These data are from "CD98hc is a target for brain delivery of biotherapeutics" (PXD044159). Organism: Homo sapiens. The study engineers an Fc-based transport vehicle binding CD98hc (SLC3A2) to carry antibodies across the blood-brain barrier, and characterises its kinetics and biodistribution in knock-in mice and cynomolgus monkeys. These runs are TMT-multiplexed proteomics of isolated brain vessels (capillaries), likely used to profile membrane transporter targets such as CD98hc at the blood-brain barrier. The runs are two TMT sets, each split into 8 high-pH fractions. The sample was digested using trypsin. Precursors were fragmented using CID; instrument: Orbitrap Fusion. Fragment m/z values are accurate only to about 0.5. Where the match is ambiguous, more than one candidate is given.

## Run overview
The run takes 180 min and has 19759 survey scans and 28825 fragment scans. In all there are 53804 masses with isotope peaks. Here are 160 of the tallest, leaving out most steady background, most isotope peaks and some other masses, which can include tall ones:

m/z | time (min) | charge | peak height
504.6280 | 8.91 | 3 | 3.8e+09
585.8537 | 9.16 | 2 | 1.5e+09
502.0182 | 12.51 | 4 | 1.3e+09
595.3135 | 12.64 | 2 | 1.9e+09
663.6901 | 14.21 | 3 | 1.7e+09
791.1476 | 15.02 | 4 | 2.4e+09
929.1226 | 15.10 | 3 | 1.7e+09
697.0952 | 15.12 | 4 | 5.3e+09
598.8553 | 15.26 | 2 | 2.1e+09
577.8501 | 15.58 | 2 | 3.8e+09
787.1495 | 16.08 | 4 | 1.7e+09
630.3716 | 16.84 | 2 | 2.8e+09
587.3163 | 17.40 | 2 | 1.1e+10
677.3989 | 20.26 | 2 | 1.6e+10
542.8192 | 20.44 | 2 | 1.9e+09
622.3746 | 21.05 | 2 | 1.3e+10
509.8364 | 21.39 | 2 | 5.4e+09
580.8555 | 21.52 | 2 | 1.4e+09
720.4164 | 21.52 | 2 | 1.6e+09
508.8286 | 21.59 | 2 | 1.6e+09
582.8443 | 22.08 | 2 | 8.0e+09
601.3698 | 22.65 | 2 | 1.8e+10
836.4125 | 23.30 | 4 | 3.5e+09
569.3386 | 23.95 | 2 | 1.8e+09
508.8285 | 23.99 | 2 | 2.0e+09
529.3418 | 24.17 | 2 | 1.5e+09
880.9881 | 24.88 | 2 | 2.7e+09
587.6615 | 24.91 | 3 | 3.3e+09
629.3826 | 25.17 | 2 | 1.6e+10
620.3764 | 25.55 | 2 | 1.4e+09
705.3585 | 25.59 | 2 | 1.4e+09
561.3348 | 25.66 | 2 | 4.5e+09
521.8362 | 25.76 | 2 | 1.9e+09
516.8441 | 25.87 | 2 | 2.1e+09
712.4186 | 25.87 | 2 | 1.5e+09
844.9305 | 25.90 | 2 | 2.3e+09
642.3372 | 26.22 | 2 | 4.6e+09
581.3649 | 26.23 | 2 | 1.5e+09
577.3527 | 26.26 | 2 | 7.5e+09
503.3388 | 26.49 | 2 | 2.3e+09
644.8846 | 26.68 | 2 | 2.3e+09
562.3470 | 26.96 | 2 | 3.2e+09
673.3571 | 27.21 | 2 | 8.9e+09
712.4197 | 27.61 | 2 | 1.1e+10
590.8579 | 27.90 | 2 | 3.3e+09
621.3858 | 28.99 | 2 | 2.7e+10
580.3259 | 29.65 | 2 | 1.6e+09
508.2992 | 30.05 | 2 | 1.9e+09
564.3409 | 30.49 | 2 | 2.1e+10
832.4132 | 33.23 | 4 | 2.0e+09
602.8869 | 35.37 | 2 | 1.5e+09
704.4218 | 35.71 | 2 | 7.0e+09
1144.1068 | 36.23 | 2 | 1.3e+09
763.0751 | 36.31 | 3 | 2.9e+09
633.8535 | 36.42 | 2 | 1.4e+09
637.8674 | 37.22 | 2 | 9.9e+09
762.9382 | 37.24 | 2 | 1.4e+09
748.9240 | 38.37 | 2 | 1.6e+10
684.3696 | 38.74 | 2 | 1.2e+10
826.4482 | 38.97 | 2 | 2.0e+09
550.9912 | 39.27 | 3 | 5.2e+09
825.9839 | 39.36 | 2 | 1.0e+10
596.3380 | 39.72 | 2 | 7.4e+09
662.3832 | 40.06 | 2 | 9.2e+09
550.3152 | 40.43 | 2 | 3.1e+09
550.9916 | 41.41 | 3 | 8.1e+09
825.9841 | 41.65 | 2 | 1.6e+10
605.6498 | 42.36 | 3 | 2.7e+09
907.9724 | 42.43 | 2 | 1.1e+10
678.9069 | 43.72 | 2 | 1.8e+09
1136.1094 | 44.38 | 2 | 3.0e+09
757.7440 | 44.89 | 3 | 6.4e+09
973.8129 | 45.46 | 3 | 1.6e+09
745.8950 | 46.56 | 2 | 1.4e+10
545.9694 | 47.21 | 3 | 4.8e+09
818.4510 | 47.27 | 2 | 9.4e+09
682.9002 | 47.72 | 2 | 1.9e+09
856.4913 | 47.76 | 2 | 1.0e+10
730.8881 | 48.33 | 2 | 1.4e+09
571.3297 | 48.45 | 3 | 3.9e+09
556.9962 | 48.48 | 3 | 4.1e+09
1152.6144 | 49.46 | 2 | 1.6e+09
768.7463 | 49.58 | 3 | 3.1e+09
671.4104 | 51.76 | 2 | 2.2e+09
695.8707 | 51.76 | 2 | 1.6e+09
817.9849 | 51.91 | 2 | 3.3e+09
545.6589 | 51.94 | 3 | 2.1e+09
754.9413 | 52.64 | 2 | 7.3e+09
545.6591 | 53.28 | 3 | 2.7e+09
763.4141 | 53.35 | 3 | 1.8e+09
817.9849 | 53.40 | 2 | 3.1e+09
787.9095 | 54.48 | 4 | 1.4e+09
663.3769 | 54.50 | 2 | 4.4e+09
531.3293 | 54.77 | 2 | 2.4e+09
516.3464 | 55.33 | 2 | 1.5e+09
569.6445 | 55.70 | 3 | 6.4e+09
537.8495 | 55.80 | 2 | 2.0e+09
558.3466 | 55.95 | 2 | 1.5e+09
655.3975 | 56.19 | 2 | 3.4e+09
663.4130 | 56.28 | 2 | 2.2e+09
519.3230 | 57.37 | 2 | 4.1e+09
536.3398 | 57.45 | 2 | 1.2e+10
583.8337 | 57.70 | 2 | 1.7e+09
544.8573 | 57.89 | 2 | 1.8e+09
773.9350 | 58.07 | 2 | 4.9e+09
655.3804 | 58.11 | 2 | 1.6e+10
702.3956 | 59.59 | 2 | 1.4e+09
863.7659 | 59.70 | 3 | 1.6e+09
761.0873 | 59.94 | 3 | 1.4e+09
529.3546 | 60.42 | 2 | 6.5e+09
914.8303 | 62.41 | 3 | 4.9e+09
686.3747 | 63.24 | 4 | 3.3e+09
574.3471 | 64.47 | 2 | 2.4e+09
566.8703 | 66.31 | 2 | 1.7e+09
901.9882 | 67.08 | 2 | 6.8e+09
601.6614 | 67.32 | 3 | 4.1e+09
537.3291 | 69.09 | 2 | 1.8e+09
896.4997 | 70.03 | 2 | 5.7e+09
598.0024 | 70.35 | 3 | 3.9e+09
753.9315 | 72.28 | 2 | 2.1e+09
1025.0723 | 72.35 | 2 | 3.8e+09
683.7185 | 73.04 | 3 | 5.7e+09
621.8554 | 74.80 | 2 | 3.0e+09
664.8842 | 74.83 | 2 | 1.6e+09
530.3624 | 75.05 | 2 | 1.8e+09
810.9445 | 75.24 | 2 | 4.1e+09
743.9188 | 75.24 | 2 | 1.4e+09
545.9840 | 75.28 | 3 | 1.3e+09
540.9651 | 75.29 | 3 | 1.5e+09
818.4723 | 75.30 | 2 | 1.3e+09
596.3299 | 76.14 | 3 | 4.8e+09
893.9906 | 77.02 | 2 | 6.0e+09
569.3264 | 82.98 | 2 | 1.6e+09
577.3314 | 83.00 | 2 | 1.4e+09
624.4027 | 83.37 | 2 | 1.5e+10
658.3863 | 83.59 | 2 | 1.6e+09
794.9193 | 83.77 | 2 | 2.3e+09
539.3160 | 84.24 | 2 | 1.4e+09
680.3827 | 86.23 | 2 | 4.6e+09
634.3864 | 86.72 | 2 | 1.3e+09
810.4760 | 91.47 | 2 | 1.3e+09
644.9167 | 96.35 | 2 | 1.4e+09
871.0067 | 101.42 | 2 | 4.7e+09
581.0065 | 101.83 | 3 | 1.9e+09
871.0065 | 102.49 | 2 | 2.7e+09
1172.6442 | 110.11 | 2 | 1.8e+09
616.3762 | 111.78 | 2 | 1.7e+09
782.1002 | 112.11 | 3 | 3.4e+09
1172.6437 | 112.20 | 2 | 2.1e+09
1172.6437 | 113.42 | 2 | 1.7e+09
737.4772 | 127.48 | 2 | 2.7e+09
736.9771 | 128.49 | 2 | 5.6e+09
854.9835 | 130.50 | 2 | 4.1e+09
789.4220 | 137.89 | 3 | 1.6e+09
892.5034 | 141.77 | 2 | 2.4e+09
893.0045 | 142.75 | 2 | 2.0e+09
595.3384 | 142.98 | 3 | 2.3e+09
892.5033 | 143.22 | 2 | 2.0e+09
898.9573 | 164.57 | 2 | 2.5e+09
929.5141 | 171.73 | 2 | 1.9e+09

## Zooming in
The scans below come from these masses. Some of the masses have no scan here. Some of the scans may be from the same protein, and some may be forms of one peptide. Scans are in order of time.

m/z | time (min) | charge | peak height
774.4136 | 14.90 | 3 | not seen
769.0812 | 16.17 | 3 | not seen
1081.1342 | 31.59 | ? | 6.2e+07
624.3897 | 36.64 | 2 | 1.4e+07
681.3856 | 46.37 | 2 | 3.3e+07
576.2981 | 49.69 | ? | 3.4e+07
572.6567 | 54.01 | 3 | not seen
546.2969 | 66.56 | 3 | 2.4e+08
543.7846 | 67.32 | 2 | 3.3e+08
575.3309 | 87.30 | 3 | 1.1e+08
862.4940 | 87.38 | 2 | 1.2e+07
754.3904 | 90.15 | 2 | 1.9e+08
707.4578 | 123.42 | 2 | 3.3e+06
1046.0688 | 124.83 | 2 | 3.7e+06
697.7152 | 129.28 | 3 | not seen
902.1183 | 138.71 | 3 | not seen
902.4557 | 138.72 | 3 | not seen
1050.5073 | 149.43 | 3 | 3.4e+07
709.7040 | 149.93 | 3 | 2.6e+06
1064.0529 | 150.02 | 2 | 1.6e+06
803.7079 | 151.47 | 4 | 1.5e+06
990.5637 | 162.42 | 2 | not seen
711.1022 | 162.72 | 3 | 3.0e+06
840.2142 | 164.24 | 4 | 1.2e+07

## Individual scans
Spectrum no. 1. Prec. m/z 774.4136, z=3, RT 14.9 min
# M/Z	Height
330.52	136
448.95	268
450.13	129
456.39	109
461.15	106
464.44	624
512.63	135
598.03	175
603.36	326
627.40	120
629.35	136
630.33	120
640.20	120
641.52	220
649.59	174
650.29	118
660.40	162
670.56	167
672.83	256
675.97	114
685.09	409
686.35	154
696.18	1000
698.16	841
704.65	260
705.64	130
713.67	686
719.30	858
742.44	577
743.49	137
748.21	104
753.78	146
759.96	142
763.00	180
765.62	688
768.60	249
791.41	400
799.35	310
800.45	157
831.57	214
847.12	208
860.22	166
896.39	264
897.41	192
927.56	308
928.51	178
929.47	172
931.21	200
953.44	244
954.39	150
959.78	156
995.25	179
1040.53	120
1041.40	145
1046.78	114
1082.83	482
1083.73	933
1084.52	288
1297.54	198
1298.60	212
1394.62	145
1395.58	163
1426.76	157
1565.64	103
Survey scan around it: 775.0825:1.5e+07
Leading candidate: [TMT6plex]-K[TMT6plex]GP[Oxidation]P[Oxidation]GPP[Oxidation]GSSGPP[Oxidation]GPAGATGR
Assignment confidence: low
Other contenders: none found
Ions assigned:
461.15: y5
629.35: y7 +PA
686.35: y8 +G
799.35: y9 +P[Oxidation]
896.39: y10 +P
448.95: y10^2
953.44: y11 +G
1040.53: y12 +S
1297.54: y15 +P[Oxidation]GS
649.59: y15^2
1394.62: y16 +P
698.16: y16^2
927.56: b5
464.44: b5^2
598.03: b8^2 +PP[Oxidation]G
641.52: b9^2 +S
685.09: b10^2 +S
713.67: b11^2 +G
847.12: b14^2 +PP[Oxidation]G
931.21: b16^2 +PA
959.78: b17^2 +G
995.25: b18^2 +A
627.40: b2-NH3
675.97: b10-H2O^2
768.60: parent-H2O^3
800.45: y9 iso1
897.41: y10 iso1
928.51: b5 iso1
954.39: y11 iso1

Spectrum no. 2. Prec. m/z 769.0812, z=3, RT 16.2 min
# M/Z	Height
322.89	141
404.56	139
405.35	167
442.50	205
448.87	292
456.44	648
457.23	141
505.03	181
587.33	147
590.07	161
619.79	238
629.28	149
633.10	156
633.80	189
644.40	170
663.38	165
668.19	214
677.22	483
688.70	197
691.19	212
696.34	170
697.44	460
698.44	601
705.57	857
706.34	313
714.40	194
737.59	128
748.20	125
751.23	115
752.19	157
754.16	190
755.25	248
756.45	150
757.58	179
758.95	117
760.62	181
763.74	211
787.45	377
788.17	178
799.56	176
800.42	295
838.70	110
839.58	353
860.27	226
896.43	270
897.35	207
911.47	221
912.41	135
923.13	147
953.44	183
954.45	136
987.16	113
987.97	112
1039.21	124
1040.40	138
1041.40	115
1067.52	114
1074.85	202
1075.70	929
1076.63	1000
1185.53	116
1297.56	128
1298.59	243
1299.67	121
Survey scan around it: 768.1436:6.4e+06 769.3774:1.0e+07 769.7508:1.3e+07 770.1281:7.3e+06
Leading candidate: [TMT6plex]-K[TMT6plex]GPP[Oxidation]GPP[Oxidation]GSSGPP[Oxidation]GPAGATGR
Assignment confidence: medium
Other contenders: [TMT6plex]-K[TMT6plex]GP[Oxidation]PGPP[Oxidation]GSSGPP[Oxidation]GPAGATGR, very low
Ions assigned, assuming the first:
629.28: y7
799.56: y9 +P[Oxidation]G
896.43: y10 +P
448.87: y10^2
953.44: y11 +G
1040.40: y12 +S
1297.56: y15 +P[Oxidation]GS
860.27: y20^2
587.33: b1 +[TMT6plex]-K[TMT6plex]
644.40: b2 +G
322.89: b2^2
911.47: b5 +PP[Oxidation]G
456.44: b5^2
505.03: b6^2 +P
590.07: b8^2 +P[Oxidation]G
677.22: b10^2 +SS
705.57: b11^2 +G
754.16: b12^2 +P
923.13: b16^2
987.16: b18^2 +GA
912.41: b5 iso1
954.45: y11 iso1
1041.40: y12 iso1

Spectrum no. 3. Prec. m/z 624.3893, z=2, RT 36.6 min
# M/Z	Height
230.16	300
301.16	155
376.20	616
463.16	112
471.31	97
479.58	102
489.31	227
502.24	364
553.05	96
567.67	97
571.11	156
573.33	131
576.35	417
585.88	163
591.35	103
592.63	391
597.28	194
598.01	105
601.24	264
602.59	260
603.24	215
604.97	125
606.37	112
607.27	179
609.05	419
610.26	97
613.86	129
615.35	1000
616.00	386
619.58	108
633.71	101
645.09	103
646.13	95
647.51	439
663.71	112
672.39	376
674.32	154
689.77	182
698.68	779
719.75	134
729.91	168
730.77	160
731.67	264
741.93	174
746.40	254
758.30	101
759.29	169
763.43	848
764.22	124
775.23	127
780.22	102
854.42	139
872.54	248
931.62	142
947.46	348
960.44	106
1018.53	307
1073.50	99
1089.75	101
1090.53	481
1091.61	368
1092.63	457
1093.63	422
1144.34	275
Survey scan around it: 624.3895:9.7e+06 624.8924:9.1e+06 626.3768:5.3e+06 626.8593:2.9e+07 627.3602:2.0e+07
Leading candidate: [TMT6plex]-ASNVASIK[TMT6plex]
Assignment confidence: high
Other contenders: none found
Ions assigned:
376.20: y1 +K[TMT6plex]
489.31: y2 +I
576.35: y3 +S
647.51: y4 +A
746.40: y5 +V
947.46: y7 +SN
301.16: b1 +[TMT6plex]-A
502.24: b3 +SN
601.24: b4 +V
672.39: b5 +A
759.29: b6 +S
872.54: b7 +I
471.31: y2-H2O
854.42: b7-H2O
615.35: parent-H2O^2

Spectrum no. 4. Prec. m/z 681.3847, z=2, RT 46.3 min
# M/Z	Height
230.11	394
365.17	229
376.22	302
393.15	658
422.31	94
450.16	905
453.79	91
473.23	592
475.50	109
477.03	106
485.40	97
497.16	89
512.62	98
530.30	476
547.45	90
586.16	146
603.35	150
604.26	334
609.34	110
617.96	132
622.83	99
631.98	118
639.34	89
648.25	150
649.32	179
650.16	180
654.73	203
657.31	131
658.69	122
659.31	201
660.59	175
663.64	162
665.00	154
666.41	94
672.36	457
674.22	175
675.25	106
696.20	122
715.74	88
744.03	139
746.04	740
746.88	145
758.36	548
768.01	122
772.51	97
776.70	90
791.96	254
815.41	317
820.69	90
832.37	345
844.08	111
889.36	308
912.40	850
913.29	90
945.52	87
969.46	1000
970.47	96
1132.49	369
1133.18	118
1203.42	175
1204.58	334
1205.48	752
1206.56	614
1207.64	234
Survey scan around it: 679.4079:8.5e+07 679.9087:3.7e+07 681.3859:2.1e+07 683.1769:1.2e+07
Leading candidate: [TMT6plex]-YGPGPMGPK[TMT6plex]
Assignment confidence: high
Other contenders: none found
Ions assigned:
376.22: y1 +K[TMT6plex]
473.23: y2 +P
530.30: y3 +G
758.36: y5 +PM
815.41: y6 +G
912.40: y7 +P
969.46: y8 +G
485.40: y8^2
393.15: b1 +[TMT6plex]-Y
450.16: b2 +G
604.26: b4 +PG
832.37: b6 +PM
889.36: b7 +G
586.16: b4-H2O
365.17: a1
422.31: a2
672.36: parent-H2O^2
913.29: y7 iso1
970.47: y8 iso1

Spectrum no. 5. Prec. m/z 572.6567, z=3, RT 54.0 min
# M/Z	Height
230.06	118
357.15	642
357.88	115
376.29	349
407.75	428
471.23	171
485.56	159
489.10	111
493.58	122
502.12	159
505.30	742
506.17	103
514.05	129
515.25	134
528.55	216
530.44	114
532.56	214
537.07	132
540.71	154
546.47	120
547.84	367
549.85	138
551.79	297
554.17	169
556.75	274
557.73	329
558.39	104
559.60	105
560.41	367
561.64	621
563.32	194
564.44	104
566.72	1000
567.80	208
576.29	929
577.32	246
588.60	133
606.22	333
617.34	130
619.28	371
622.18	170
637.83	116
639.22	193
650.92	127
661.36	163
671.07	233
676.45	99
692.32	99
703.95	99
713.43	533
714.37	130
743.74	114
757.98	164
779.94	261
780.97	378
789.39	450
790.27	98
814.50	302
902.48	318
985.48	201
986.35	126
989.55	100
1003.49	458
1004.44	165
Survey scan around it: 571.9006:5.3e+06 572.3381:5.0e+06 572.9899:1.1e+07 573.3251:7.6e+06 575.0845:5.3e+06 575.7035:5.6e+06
Leading candidate: [TMT6plex]-GSWTQLTHAEK[TMT6plex]
Assignment confidence: high
Other contenders: none found
Ions assigned:
376.29: y1 +K[TMT6plex]
505.30: y2 +E
576.29: y3 +A
713.43: y4 +H
814.50: y5 +T
407.75: y5^2
528.55: y7^2 +QL
560.41: b3 +[TMT6plex]-GSW
661.36: b4 +T
789.39: b5 +Q
902.48: b6 +L
1003.49: b7 +T
606.22: b9^2 +HA
671.07: b10^2 +E
985.48: b7-H2O
566.72: parent-H2O^3
506.17: y2 iso1
577.32: y3 iso1
714.37: y4 iso1
790.27: b5 iso1
986.35: b7-H2O iso1
1004.44: b7 iso1

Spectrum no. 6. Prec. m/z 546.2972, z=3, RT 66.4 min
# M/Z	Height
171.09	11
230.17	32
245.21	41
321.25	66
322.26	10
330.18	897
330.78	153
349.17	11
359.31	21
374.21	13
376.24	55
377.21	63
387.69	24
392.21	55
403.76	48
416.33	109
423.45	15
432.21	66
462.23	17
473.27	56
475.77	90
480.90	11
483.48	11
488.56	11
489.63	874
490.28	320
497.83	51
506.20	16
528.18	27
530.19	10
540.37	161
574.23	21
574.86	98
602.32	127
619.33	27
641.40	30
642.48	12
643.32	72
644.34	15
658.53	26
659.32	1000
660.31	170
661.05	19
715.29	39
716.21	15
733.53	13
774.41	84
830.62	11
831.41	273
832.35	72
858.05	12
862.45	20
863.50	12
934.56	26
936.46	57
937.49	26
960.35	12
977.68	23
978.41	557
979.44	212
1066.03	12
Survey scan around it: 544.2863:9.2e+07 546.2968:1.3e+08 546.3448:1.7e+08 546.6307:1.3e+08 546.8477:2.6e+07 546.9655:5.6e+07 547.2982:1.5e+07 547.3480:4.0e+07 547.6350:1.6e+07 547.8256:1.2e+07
Leading candidate: [TMT6plex]-DDPFC[Carbamidomethyl]IGNLK[TMT6plex]
Assignment confidence: fairly high
Other contenders: none found
Ions assigned:
376.24: y1 +K[TMT6plex]
245.21: y2^2 +L
330.78: y4^2 +GN
574.86: b8^2
359.31: y1-NH3
643.32: y4-NH3
432.21: a2
489.63: b6^2 or y2
540.37: parent-H2O^3
644.34: y4-NH3 iso1

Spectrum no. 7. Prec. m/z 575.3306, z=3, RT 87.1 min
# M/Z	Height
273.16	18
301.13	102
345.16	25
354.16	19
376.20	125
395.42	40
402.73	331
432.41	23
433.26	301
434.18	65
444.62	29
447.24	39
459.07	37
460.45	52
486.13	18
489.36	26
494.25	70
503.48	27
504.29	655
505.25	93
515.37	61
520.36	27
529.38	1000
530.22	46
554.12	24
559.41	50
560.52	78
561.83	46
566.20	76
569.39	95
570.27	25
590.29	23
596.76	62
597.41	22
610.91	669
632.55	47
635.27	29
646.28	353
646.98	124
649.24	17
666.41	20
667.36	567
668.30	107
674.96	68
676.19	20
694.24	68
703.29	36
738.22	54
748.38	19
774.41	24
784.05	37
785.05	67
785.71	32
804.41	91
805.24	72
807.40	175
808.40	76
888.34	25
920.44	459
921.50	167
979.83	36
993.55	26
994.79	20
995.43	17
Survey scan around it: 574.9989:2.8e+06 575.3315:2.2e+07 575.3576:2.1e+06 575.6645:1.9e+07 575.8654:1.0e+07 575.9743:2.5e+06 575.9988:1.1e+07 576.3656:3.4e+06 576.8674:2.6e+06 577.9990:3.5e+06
Leading candidate: [TMT6plex]-TEFSIIHYAGK[TMT6plex]
Assignment confidence: high
Other contenders: none found
Ions assigned:
376.20: y1 +K[TMT6plex]
433.26: y2 +G
504.29: y3 +A
667.36: y4 +Y
804.41: y5 +H
402.73: y5^2
559.41: y8^2 +SII
694.24: b4
807.40: b5 +I
920.44: b6 +I
529.38: b7^2 +H
610.91: b8^2 +Y
646.28: b9^2 +A
674.96: b10^2 +G
569.39: parent-H2O^3
434.18: y2 iso1
505.25: y3 iso1
668.30: y4 iso1
808.40: b5 iso1
921.50: b6 iso1

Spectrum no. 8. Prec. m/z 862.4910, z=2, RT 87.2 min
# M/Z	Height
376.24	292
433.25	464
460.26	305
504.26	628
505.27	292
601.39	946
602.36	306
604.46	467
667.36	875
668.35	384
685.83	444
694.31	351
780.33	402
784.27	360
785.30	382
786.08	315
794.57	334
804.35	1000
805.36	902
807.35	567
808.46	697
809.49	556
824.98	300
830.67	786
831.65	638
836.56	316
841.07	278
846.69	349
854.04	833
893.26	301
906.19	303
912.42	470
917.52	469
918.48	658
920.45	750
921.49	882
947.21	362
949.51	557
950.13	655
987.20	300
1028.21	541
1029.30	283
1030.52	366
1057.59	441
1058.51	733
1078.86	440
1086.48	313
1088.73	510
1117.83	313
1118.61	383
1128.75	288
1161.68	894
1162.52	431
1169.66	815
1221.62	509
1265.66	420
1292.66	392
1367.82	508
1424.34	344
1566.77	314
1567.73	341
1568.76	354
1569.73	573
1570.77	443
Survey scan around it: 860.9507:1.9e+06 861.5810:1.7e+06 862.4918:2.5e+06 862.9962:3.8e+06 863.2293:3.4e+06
The same neutral mass as scan 7, in a different charge state and at about the same time. Shared peaks include scan 7's b4, b5, b6, y1, y2, y3, y4 and y5.
Leading candidate: [TMT6plex]-TEFSIIHYAGK[TMT6plex]
Assignment confidence: high
Other contenders: none found
Ions assigned:
376.24: y1 +K[TMT6plex]
433.25: y2 +G
504.26: y3 +A
667.36: y4 +Y
804.35: y5 +H
917.52: y6 +I
1030.52: y7 +I
460.26: b2 +[TMT6plex]-TE
694.31: b4 +FS
807.35: b5 +I
920.45: b6 +I
1057.59: b7 +H
668.35: y4 iso1

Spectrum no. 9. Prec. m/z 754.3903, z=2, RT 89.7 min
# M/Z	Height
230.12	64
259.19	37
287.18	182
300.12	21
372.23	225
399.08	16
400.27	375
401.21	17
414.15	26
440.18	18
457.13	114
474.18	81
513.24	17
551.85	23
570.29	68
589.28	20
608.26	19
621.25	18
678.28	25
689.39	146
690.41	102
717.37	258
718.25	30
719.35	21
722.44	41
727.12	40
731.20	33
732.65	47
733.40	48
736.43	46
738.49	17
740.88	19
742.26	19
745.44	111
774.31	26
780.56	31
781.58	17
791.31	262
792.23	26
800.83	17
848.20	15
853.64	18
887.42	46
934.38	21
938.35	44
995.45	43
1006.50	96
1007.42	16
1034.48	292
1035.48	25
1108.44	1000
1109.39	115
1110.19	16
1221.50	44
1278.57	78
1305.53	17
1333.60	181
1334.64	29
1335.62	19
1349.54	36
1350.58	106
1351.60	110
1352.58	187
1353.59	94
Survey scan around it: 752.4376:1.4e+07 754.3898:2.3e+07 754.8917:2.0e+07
Leading candidate: [TMT6plex]-GLP[Oxidation]GFP[Oxidation]GFP[Oxidation]GER
Assignment confidence: medium
Other contenders: none found
Ions assigned:
474.18: y4
621.25: y5 +F
678.28: y6 +G
791.31: y7 +P[Oxidation]
938.35: y8 +F
995.45: y9 +G
1108.44: y10 +P[Oxidation]
1221.50: y11 +L
287.18: b1 +[TMT6plex]-G
400.27: b2 +L
513.24: b3 +P[Oxidation]
570.29: b4 +G
717.37: b5 +F
887.42: b7 +P[Oxidation]G
1034.48: b8 +F
1333.60: b11 +P[Oxidation]GE
457.13: y4-NH3
774.31: y7-NH3
259.19: a1
372.23: a2
689.39: a5
1006.50: a8
745.44: parent-H2O^2
401.21: b2 iso1
718.25: b5 iso1
792.23: y7 iso1
1035.48: b8 iso1
1109.39: y10 iso1
1334.64: b11 iso1

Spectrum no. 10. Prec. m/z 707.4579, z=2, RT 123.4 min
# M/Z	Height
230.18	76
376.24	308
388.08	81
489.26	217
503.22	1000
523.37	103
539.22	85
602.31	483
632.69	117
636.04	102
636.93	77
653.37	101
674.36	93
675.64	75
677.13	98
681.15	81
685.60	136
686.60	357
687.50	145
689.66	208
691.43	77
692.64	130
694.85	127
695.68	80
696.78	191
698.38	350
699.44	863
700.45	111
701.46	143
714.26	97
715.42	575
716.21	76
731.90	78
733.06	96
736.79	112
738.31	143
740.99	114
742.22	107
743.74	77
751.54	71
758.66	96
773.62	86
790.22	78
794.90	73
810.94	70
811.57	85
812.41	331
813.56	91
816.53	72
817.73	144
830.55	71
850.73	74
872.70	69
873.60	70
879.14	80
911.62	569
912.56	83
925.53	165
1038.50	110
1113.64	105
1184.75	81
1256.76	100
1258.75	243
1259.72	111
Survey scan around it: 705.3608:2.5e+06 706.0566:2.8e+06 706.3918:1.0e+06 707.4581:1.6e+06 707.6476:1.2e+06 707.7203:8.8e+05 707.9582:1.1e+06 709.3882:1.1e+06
Leading candidate: [TMT6plex]-ASDVLPILK[TMT6plex]
Assignment confidence: high
Other contenders: none found
Ions assigned:
376.24: y1 +K[TMT6plex]
489.26: y2 +L
699.44: y4 +PI
911.62: y6 +VL
1113.64: y8 +SD
388.08: b2 +[TMT6plex]-AS
503.22: b3 +D
715.42: b5 +VL
925.53: b7 +PI
1038.50: b8 +L
602.31: b4 or y3
812.41: b6 or y5
698.38: parent-H2O^2
700.45: y4 iso1
912.56: y6 iso1

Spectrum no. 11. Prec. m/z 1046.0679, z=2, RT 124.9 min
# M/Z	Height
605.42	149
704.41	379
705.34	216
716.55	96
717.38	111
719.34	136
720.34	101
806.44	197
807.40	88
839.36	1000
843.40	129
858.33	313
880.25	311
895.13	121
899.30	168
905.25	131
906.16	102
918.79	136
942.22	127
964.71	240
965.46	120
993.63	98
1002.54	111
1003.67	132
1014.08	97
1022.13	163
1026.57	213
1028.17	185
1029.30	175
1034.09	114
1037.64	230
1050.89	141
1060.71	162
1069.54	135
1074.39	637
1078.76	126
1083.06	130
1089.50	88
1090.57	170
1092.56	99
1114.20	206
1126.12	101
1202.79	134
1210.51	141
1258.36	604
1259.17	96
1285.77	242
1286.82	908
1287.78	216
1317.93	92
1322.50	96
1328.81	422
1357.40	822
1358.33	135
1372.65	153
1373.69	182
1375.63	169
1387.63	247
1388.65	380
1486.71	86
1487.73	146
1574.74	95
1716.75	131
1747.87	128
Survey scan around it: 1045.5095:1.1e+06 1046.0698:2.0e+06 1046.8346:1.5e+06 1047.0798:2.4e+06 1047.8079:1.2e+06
Leading candidate: [TMT6plex]-NFIN[Deamidated]SPVAQADWAAK[TMT6plex]
Assignment confidence: very low
Other contenders: [TMT6plex]-N[Deamidated]FINSPVAQADWAAK[TMT6plex], very low
Ions assigned, assuming the first:
704.41: y4
1089.50: y8
1285.77: y10 +PV
1372.65: y11 +S
1487.73: y12 +N[Deamidated]
1747.87: y14 +FI
719.34: b4
806.44: b5 +S
1002.54: b7 +PV
1387.63: b11
705.34: y4 iso1
807.40: b5 iso1

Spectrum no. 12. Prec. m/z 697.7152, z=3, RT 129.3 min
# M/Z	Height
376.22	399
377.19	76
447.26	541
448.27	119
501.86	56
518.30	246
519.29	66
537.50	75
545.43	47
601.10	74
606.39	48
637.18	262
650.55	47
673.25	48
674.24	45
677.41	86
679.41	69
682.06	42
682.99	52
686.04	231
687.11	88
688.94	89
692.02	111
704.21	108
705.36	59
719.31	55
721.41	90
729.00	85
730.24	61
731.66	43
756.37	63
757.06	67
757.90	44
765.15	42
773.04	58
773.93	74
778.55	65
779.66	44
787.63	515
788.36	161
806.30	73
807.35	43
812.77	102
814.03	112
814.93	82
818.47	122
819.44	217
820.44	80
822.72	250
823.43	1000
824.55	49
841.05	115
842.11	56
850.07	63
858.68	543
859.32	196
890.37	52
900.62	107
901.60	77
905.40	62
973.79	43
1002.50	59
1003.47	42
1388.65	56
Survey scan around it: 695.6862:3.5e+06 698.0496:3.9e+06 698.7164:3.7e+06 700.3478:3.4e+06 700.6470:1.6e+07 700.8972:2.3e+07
Leading candidate: [TMT6plex]-N[Deamidated]FINSPVAQADWAAK[TMT6plex]
Assignment confidence: low
Other contenders: [TMT6plex]-NFIN[Deamidated]SPVAQADWAAK[TMT6plex], very low
Ions assigned, assuming the first:
376.22: y1 +K[TMT6plex]
447.26: y2 +A
518.30: y3 +A
819.44: y5 +DW
890.37: y6 +A
545.43: y8^2 +AQ
719.31: b4
806.30: b5 +S
1002.50: b7 +PV
501.86: b7^2
537.50: b8^2 +A
637.18: b10^2 +QA
787.63: b12^2 +DW
822.72: b13^2 +A
858.68: b14^2 +A
788.36: b5-H2O
814.03: b13-H2O^2
692.02: parent-H2O^3
377.19: y1 iso1
448.27: y2 iso1
519.29: y3 iso1
807.35: b5 iso1
820.44: y5 iso1
1003.47: b7 iso1

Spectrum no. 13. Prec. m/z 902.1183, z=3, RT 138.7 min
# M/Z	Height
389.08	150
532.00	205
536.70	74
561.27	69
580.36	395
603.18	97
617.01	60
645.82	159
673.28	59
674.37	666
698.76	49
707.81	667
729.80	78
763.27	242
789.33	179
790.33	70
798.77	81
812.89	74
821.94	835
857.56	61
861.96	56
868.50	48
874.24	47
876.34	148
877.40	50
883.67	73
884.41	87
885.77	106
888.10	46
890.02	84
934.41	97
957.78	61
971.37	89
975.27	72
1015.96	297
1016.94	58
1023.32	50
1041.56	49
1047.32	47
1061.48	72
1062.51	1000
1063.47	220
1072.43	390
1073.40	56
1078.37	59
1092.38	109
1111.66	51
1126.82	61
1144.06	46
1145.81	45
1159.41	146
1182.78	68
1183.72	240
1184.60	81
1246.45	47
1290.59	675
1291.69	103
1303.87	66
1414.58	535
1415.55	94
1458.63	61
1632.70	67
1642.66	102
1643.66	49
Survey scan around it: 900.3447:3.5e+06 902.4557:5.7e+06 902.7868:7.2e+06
Leading candidate: [TMT6plex]-VMTIPYQPMPASSPVIC[Carbamidomethyl]AGGQDR
Assignment confidence: high
Other contenders: none found
Ions assigned:
603.18: y6
763.27: y7 +C[Carbamidomethyl]
876.34: y8 +I
975.27: y9 +V
1072.43: y10 +P
536.70: y10^2
1159.41: y11 +S
580.36: y11^2
1246.45: y12 +S
1414.58: y14 +PA
707.81: y14^2
1642.66: y16 +PM
821.94: y16^2
885.77: y17^2 +Q
1015.96: y19^2 +PY
561.27: b3 +[TMT6plex]-VMT
674.37: b4 +I
934.41: b6 +PY
1062.51: b7 +Q
1290.59: b9 +PM
645.82: b9^2
1458.63: b11 +PA
729.80: b11^2
1632.70: b13 +SS
971.37: b16^2 +PVI
1144.06: b20^2
698.76: y14-H2O^2
812.89: y16-H2O^2
532.00: b7^2 or y5
877.40: y8 iso1
1063.47: b7 iso1
1073.40: y10 iso1
1291.69: b9 iso1
1415.55: y14 iso1
1643.66: y16 iso1

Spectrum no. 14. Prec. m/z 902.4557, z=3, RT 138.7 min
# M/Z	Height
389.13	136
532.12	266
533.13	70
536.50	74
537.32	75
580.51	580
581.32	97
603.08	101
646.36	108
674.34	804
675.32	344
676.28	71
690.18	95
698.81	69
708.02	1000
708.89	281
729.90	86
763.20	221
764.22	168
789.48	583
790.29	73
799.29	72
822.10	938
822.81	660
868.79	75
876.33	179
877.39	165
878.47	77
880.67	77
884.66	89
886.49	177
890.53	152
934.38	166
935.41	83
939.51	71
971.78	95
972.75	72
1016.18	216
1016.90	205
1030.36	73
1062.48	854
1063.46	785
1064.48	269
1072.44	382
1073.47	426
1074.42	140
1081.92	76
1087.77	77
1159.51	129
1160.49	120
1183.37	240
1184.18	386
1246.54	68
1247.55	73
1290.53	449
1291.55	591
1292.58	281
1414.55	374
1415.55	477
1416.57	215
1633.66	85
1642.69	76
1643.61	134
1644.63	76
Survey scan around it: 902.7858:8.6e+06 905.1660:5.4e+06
Leading candidate: [TMT6plex]-VMTIPYQPMPASSPVIC[Carbamidomethyl]AGGQDR at M+1
Assignment confidence: fairly high
Other contenders: none found
Ions assigned:
532.12: y5
603.08: y6 +A
763.20: y7 +C[Carbamidomethyl]
876.33: y8 +I
1072.44: y10 +PV
580.51: y11^2 +S
1246.54: y12 +S
1414.55: y14 +PA
708.02: y14^2
1642.69: y16 +PM
822.10: y16^2
1016.18: y19^2 +PYQ
674.34: b4
934.38: b6 +PY
1062.48: b7 +Q
1290.53: b9 +PM
729.90: b11^2 +PA
971.78: b16^2
698.81: y14-H2O^2
646.36: a4
1159.51: b8 or y11
533.13: y5 iso1
675.32: b4 iso1
935.41: b6 iso1

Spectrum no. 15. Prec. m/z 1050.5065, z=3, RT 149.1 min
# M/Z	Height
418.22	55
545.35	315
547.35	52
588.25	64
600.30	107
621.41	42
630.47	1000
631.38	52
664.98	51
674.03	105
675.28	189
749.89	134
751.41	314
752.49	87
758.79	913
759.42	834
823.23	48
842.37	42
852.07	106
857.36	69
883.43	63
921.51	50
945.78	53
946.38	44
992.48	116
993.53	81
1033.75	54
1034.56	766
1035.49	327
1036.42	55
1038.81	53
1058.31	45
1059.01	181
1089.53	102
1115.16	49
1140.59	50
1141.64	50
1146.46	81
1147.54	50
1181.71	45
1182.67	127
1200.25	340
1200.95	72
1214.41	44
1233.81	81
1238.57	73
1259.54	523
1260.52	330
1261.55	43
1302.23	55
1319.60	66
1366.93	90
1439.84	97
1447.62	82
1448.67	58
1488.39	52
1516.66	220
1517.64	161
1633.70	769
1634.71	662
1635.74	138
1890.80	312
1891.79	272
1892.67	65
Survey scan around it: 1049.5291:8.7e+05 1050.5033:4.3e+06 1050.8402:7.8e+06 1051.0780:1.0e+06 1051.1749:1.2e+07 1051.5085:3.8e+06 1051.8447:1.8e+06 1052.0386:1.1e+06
Leading candidate: [TMT6plex]-GFIGFP[Oxidation]GLP[Oxidation]GDQGEP[Oxidation]GSP[Oxidation]GPP[Oxidation]GFSGIDGAR
Assignment confidence: medium
Other contenders: none found
Ions assigned:
418.22: y4
588.25: y6 +GI
675.28: y7 +S
992.48: y10 +P[Oxidation]GF
1089.53: y11 +P
545.35: y11^2
1146.46: y12 +G
1259.54: y13 +P[Oxidation]
630.47: y13^2
674.03: y14^2 +S
1516.66: y16 +P[Oxidation]G
758.79: y16^2
823.23: y17^2 +E
852.07: y18^2 +G
1058.31: y22^2
1115.16: y23^2 +L
1200.25: y25^2 +P[Oxidation]G
1302.23: y27^2 +GF
547.35: b3 +[TMT6plex]-GFI
751.41: b5 +GF
921.51: b7 +P[Oxidation]G
1034.56: b8 +L
1319.60: b11 +P[Oxidation]GD
1447.62: b12 +Q
1633.70: b14 +GE
1890.80: b17 +P[Oxidation]GS
945.78: b17^2
1238.57: b23^2
1366.93: b26^2 +SGI
1488.39: b29^2 +DGA
749.89: y16-H2O^2
752.49: b5 iso1
993.53: y10 iso1
1035.49: b8 iso1
1260.52: y13 iso1
1448.67: b12 iso1
1517.64: y16 iso1
1634.71: b14 iso1
1891.79: b17 iso1

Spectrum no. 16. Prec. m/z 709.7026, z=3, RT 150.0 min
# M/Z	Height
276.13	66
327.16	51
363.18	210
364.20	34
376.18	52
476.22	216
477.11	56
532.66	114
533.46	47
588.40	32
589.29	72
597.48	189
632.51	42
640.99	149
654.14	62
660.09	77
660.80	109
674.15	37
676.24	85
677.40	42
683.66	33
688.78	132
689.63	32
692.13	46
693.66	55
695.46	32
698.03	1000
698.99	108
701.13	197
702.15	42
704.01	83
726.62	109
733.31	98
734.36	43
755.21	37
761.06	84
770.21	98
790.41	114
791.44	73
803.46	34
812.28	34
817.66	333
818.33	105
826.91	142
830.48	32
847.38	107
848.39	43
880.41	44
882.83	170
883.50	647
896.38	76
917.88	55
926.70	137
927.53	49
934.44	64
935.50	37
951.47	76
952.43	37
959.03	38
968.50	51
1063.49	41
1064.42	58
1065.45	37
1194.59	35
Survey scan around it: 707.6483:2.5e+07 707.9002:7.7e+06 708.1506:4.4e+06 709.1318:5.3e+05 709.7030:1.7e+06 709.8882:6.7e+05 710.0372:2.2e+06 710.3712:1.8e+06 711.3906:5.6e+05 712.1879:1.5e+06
Leading candidate: [TMT6plex]-TGMVDFALESGGGSILSTR
Assignment confidence: high
Other contenders: none found
Ions assigned:
276.13: y2 +TR
363.18: y3 +S
476.22: y4 +L
589.29: y5 +I
676.24: y6 +S
790.41: y8 +GG
847.38: y9 +G
934.44: y10 +S
1063.49: y11 +E
880.41: b6
951.47: b7 +A
1064.42: b8 +L
597.48: b9^2 +E
640.99: b10^2 +S
726.62: b13^2 +GGG
770.21: b14^2 +S
826.91: b15^2 +I
882.83: b16^2 +L
926.70: b17^2 +S
761.06: b14-H2O^2
817.66: b15-H2O^2
532.66: y11^2 or b8^2
660.80: b11-H2O^2 or b11-NH3^2
688.78: b12-H2O^2 or y14-H2O^2
698.03: y14^2 or b12^2
733.31: b5 or y7
704.01: parent-H2O^3
364.20: y3 iso1
477.11: y4 iso1
677.40: y6 iso1
791.44: y8 iso1
848.39: y9 iso1
935.50: y10 iso1
952.43: b7 iso1
1065.45: b8 iso1

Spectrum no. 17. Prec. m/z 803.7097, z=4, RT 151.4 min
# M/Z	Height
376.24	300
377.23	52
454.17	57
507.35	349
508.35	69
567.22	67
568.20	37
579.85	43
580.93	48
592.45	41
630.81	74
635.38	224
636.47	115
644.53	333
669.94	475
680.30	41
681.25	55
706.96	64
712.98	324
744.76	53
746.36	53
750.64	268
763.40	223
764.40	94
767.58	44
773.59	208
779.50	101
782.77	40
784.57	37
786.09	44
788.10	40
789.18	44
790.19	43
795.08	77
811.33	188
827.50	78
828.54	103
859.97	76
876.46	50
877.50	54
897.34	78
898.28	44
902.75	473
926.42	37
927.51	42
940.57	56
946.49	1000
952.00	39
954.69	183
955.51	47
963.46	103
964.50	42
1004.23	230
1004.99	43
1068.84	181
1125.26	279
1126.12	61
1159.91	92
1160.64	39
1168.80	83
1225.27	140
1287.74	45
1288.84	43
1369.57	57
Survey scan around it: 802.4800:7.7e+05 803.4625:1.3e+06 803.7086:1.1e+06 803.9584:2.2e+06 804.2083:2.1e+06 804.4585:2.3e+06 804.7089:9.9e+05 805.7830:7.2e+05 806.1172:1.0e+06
Leading candidate: [TMT6plex]-VK[TMT6plex]PVFEEPPNPTNVEISLQQMK[TMT6plex]
Assignment confidence: high
Other contenders: none found
Ions assigned:
376.24: y1 +K[TMT6plex]
507.35: y2 +M
635.38: y3 +Q
763.40: y4 +Q
876.46: y5 +L
579.85: b6^2
644.53: b7^2 +E
954.69: b13^2
1004.23: b14^2 +V
1068.84: b15^2 +E
1125.26: b16^2 +I
1168.80: b17^2 +S
1225.27: b18^2 +L
746.36: y4-NH3
1159.91: b17-H2O^2
963.46: y6 or y15^2
377.23: y1 iso1
508.35: y2 iso1
636.47: y3 iso1
764.40: y4 iso1

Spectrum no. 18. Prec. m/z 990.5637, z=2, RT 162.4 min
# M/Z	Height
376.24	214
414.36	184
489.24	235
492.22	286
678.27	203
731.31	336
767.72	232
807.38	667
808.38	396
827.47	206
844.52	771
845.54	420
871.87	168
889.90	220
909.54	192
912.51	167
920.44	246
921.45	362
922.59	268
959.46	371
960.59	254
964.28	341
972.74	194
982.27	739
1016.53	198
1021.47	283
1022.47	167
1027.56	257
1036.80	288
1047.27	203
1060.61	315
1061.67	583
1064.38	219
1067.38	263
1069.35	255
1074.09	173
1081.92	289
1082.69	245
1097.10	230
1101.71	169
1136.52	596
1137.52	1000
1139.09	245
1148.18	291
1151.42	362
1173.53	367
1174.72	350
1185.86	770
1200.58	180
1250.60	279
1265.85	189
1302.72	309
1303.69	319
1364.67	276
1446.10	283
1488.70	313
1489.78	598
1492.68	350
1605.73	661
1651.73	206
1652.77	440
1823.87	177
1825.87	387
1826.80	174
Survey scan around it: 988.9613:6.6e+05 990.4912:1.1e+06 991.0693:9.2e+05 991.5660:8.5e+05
Leading candidate: [TMT6plex]-VYWELTDLNQIK[TMT6plex]
Assignment confidence: high
Other contenders: none found
Ions assigned:
376.24: y1 +K[TMT6plex]
489.24: y2 +I
731.31: y4 +NQ
844.52: y5 +L
959.46: y6 +D
1060.61: y7 +T
1173.53: y8 +L
1302.72: y9 +E
1488.70: y10 +W
1651.73: y11 +Y
492.22: b2 +[TMT6plex]-VY
678.27: b3 +W
807.38: b4 +E
920.44: b5 +L
1021.47: b6 +T
1136.52: b7 +D
827.47: y5-NH3
808.38: b4 iso1
845.54: y5 iso1
960.59: y6 iso1
1022.47: b6 iso1
1303.69: y9 iso1

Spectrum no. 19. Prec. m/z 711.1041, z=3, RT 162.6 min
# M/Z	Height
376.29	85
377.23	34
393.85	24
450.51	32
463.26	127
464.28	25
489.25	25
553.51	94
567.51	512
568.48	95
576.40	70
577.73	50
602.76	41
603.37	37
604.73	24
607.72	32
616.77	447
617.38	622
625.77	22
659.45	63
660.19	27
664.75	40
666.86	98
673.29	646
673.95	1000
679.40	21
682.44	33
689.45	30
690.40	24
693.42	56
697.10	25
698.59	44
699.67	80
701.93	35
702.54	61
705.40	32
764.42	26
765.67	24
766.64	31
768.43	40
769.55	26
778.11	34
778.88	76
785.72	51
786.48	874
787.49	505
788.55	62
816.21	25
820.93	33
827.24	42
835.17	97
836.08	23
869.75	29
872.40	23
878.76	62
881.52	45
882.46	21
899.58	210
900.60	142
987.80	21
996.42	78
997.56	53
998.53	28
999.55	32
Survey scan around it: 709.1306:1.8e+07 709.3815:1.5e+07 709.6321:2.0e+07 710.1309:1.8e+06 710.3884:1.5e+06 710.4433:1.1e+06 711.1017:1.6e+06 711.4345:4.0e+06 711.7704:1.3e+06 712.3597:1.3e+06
Leading candidate: [TMT6plex]-LGPAAEIDHVIPLISK[TMT6plex]
Assignment confidence: high
Other contenders: none found
Ions assigned:
376.29: y1 +K[TMT6plex]
463.26: y2 +S
576.40: y3 +I
689.45: y4 +L
786.48: y5 +P
899.58: y6 +I
682.44: y10^2
768.43: b6
881.52: b7 +I
567.51: b9^2 +DH
616.77: b10^2 +V
673.29: b11^2 +I
835.17: b14^2 +PLI
464.28: y2 iso1
769.55: b6 iso1
787.49: y5 iso1
882.46: b7 iso1
900.60: y6 iso1

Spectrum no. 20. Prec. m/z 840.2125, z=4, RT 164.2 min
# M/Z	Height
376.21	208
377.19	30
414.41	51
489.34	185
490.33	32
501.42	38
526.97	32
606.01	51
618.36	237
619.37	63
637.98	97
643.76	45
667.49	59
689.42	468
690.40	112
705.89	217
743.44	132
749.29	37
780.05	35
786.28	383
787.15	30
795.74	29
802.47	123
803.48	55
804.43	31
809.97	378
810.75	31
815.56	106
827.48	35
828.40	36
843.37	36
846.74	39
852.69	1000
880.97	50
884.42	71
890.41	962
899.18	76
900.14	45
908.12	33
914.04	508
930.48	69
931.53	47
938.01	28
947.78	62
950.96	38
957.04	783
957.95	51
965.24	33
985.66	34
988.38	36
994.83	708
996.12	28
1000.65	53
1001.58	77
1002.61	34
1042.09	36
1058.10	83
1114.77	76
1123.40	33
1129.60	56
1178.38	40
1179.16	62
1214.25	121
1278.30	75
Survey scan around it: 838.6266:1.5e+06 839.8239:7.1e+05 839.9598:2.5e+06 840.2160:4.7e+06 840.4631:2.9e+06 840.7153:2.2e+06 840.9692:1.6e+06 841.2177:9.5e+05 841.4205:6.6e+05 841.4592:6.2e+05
Leading candidate: [TMT6plex]-K[TMT6plex]LEGDASDFHEQIADLQAQIAELK[TMT6plex] at M+1
Assignment confidence: fairly high
Other contenders: none found
Ions assigned:
376.21: y1 +K[TMT6plex]
489.34: y2 +L
618.36: y3 +E
689.42: y4 +A
802.47: y5 +I
930.48: y6 +Q
1129.60: y8 +QA
1042.09: y16^2
637.98: b8^2
1000.65: b14^2
1058.10: b15^2 +D
743.44: b16^3 +L
1214.25: b18^2 +QA
809.97: b18^3
1278.30: b19^2 +Q
852.69: b19^3
890.41: b20^3 +I
914.04: b21^3 +A
957.04: b22^3 +E
994.83: b23^3 +L
705.89: b15^3 or y11-H2O^2
786.28: y19^3 or b17^3
377.19: y1 iso1
490.33: y2 iso1
619.37: y3 iso1
690.40: y4 iso1
803.48: y5 iso1
931.53: y6 iso1

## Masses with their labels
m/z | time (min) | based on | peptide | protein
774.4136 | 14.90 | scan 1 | [TMT6plex]-K[TMT6plex]GP[Oxidation]P[Oxidation]GPP[Oxidation]GSSGPP[Oxidation]GPAGATGR (uncertain) | COL4A4, if the peptide is right
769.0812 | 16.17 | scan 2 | [TMT6plex]-K[TMT6plex]GPP[Oxidation]GPP[Oxidation]GSSGPP[Oxidation]GPAGATGR (uncertain) | COL4A4, if the peptide is right
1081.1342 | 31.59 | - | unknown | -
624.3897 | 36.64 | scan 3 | [TMT6plex]-ASNVASIK[TMT6plex] | DST
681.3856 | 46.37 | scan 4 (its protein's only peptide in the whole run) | [TMT6plex]-YGPGPMGPK[TMT6plex] | BSN (rests on one peptide)
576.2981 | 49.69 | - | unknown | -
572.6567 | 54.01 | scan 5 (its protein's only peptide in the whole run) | [TMT6plex]-GSWTQLTHAEK[TMT6plex] | COX4I2 (rests on one peptide)
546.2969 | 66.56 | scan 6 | [TMT6plex]-DDPFC[Carbamidomethyl]IGNLK[TMT6plex] | DST
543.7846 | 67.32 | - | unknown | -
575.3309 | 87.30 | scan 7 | [TMT6plex]-TEFSIIHYAGK[TMT6plex] | MYH11
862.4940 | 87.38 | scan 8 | [TMT6plex]-TEFSIIHYAGK[TMT6plex] | MYH11
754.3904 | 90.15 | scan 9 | [TMT6plex]-GLP[Oxidation]GFP[Oxidation]GFP[Oxidation]GER (uncertain) | COL4A4, if the peptide is right
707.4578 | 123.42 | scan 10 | [TMT6plex]-ASDVLPILK[TMT6plex] | KALRN
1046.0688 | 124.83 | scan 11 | [TMT6plex]-NFIN[Deamidated]SPVAQADWAAK[TMT6plex] (only a guess) | MYH11, if the peptide is right
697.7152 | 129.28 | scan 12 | [TMT6plex]-N[Deamidated]FINSPVAQADWAAK[TMT6plex] (site uncertain) | MYH11
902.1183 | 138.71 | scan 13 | [TMT6plex]-VMTIPYQPMPASSPVIC[Carbamidomethyl]AGGQDR | PCBP1
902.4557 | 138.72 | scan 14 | [TMT6plex]-VMTIPYQPMPASSPVIC[Carbamidomethyl]AGGQDR at M+1 | PCBP1
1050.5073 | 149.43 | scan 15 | [TMT6plex]-GFIGFP[Oxidation]GLP[Oxidation]GDQGEP[Oxidation]GSP[Oxidation]GPP[Oxidation]GFSGIDGAR (uncertain) | COL4A4, if the peptide is right
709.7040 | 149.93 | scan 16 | [TMT6plex]-TGMVDFALESGGGSILSTR | SUN1
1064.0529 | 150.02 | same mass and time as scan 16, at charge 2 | [TMT6plex]-TGMVDFALESGGGSILSTR | SUN1
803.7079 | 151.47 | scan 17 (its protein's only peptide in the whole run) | [TMT6plex]-VK[TMT6plex]PVFEEPPNPTNVEISLQQMK[TMT6plex] | TMOD2 (rests on one peptide)
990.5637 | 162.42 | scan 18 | [TMT6plex]-VYWELTDLNQIK[TMT6plex] | ITFG1
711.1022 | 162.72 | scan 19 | [TMT6plex]-LGPAAEIDHVIPLISK[TMT6plex] | KALRN
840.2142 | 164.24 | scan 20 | [TMT6plex]-K[TMT6plex]LEGDASDFHEQIADLQAQIAELK[TMT6plex] at M+1 | MYH11

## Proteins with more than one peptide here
- Scans 3 and 6: 2 peptides of Dystonin (DST, Q03001). These scans cover residues 991-998 and 3221-3230 of its 7570 residues.
- Scans 7, 8, 12 and 20: 3 peptides of Myosin-11 (MYH11, P35749). These scans cover residues 19-33, 573-583 and 1059-1082 of its 1972 residues. Scan 11 may belong here too.
- Scans 10 and 19: 2 peptides of Kalirin (KALRN, O60229). These scans cover residues 32-40 and 1039-1054 of its 2986 residues.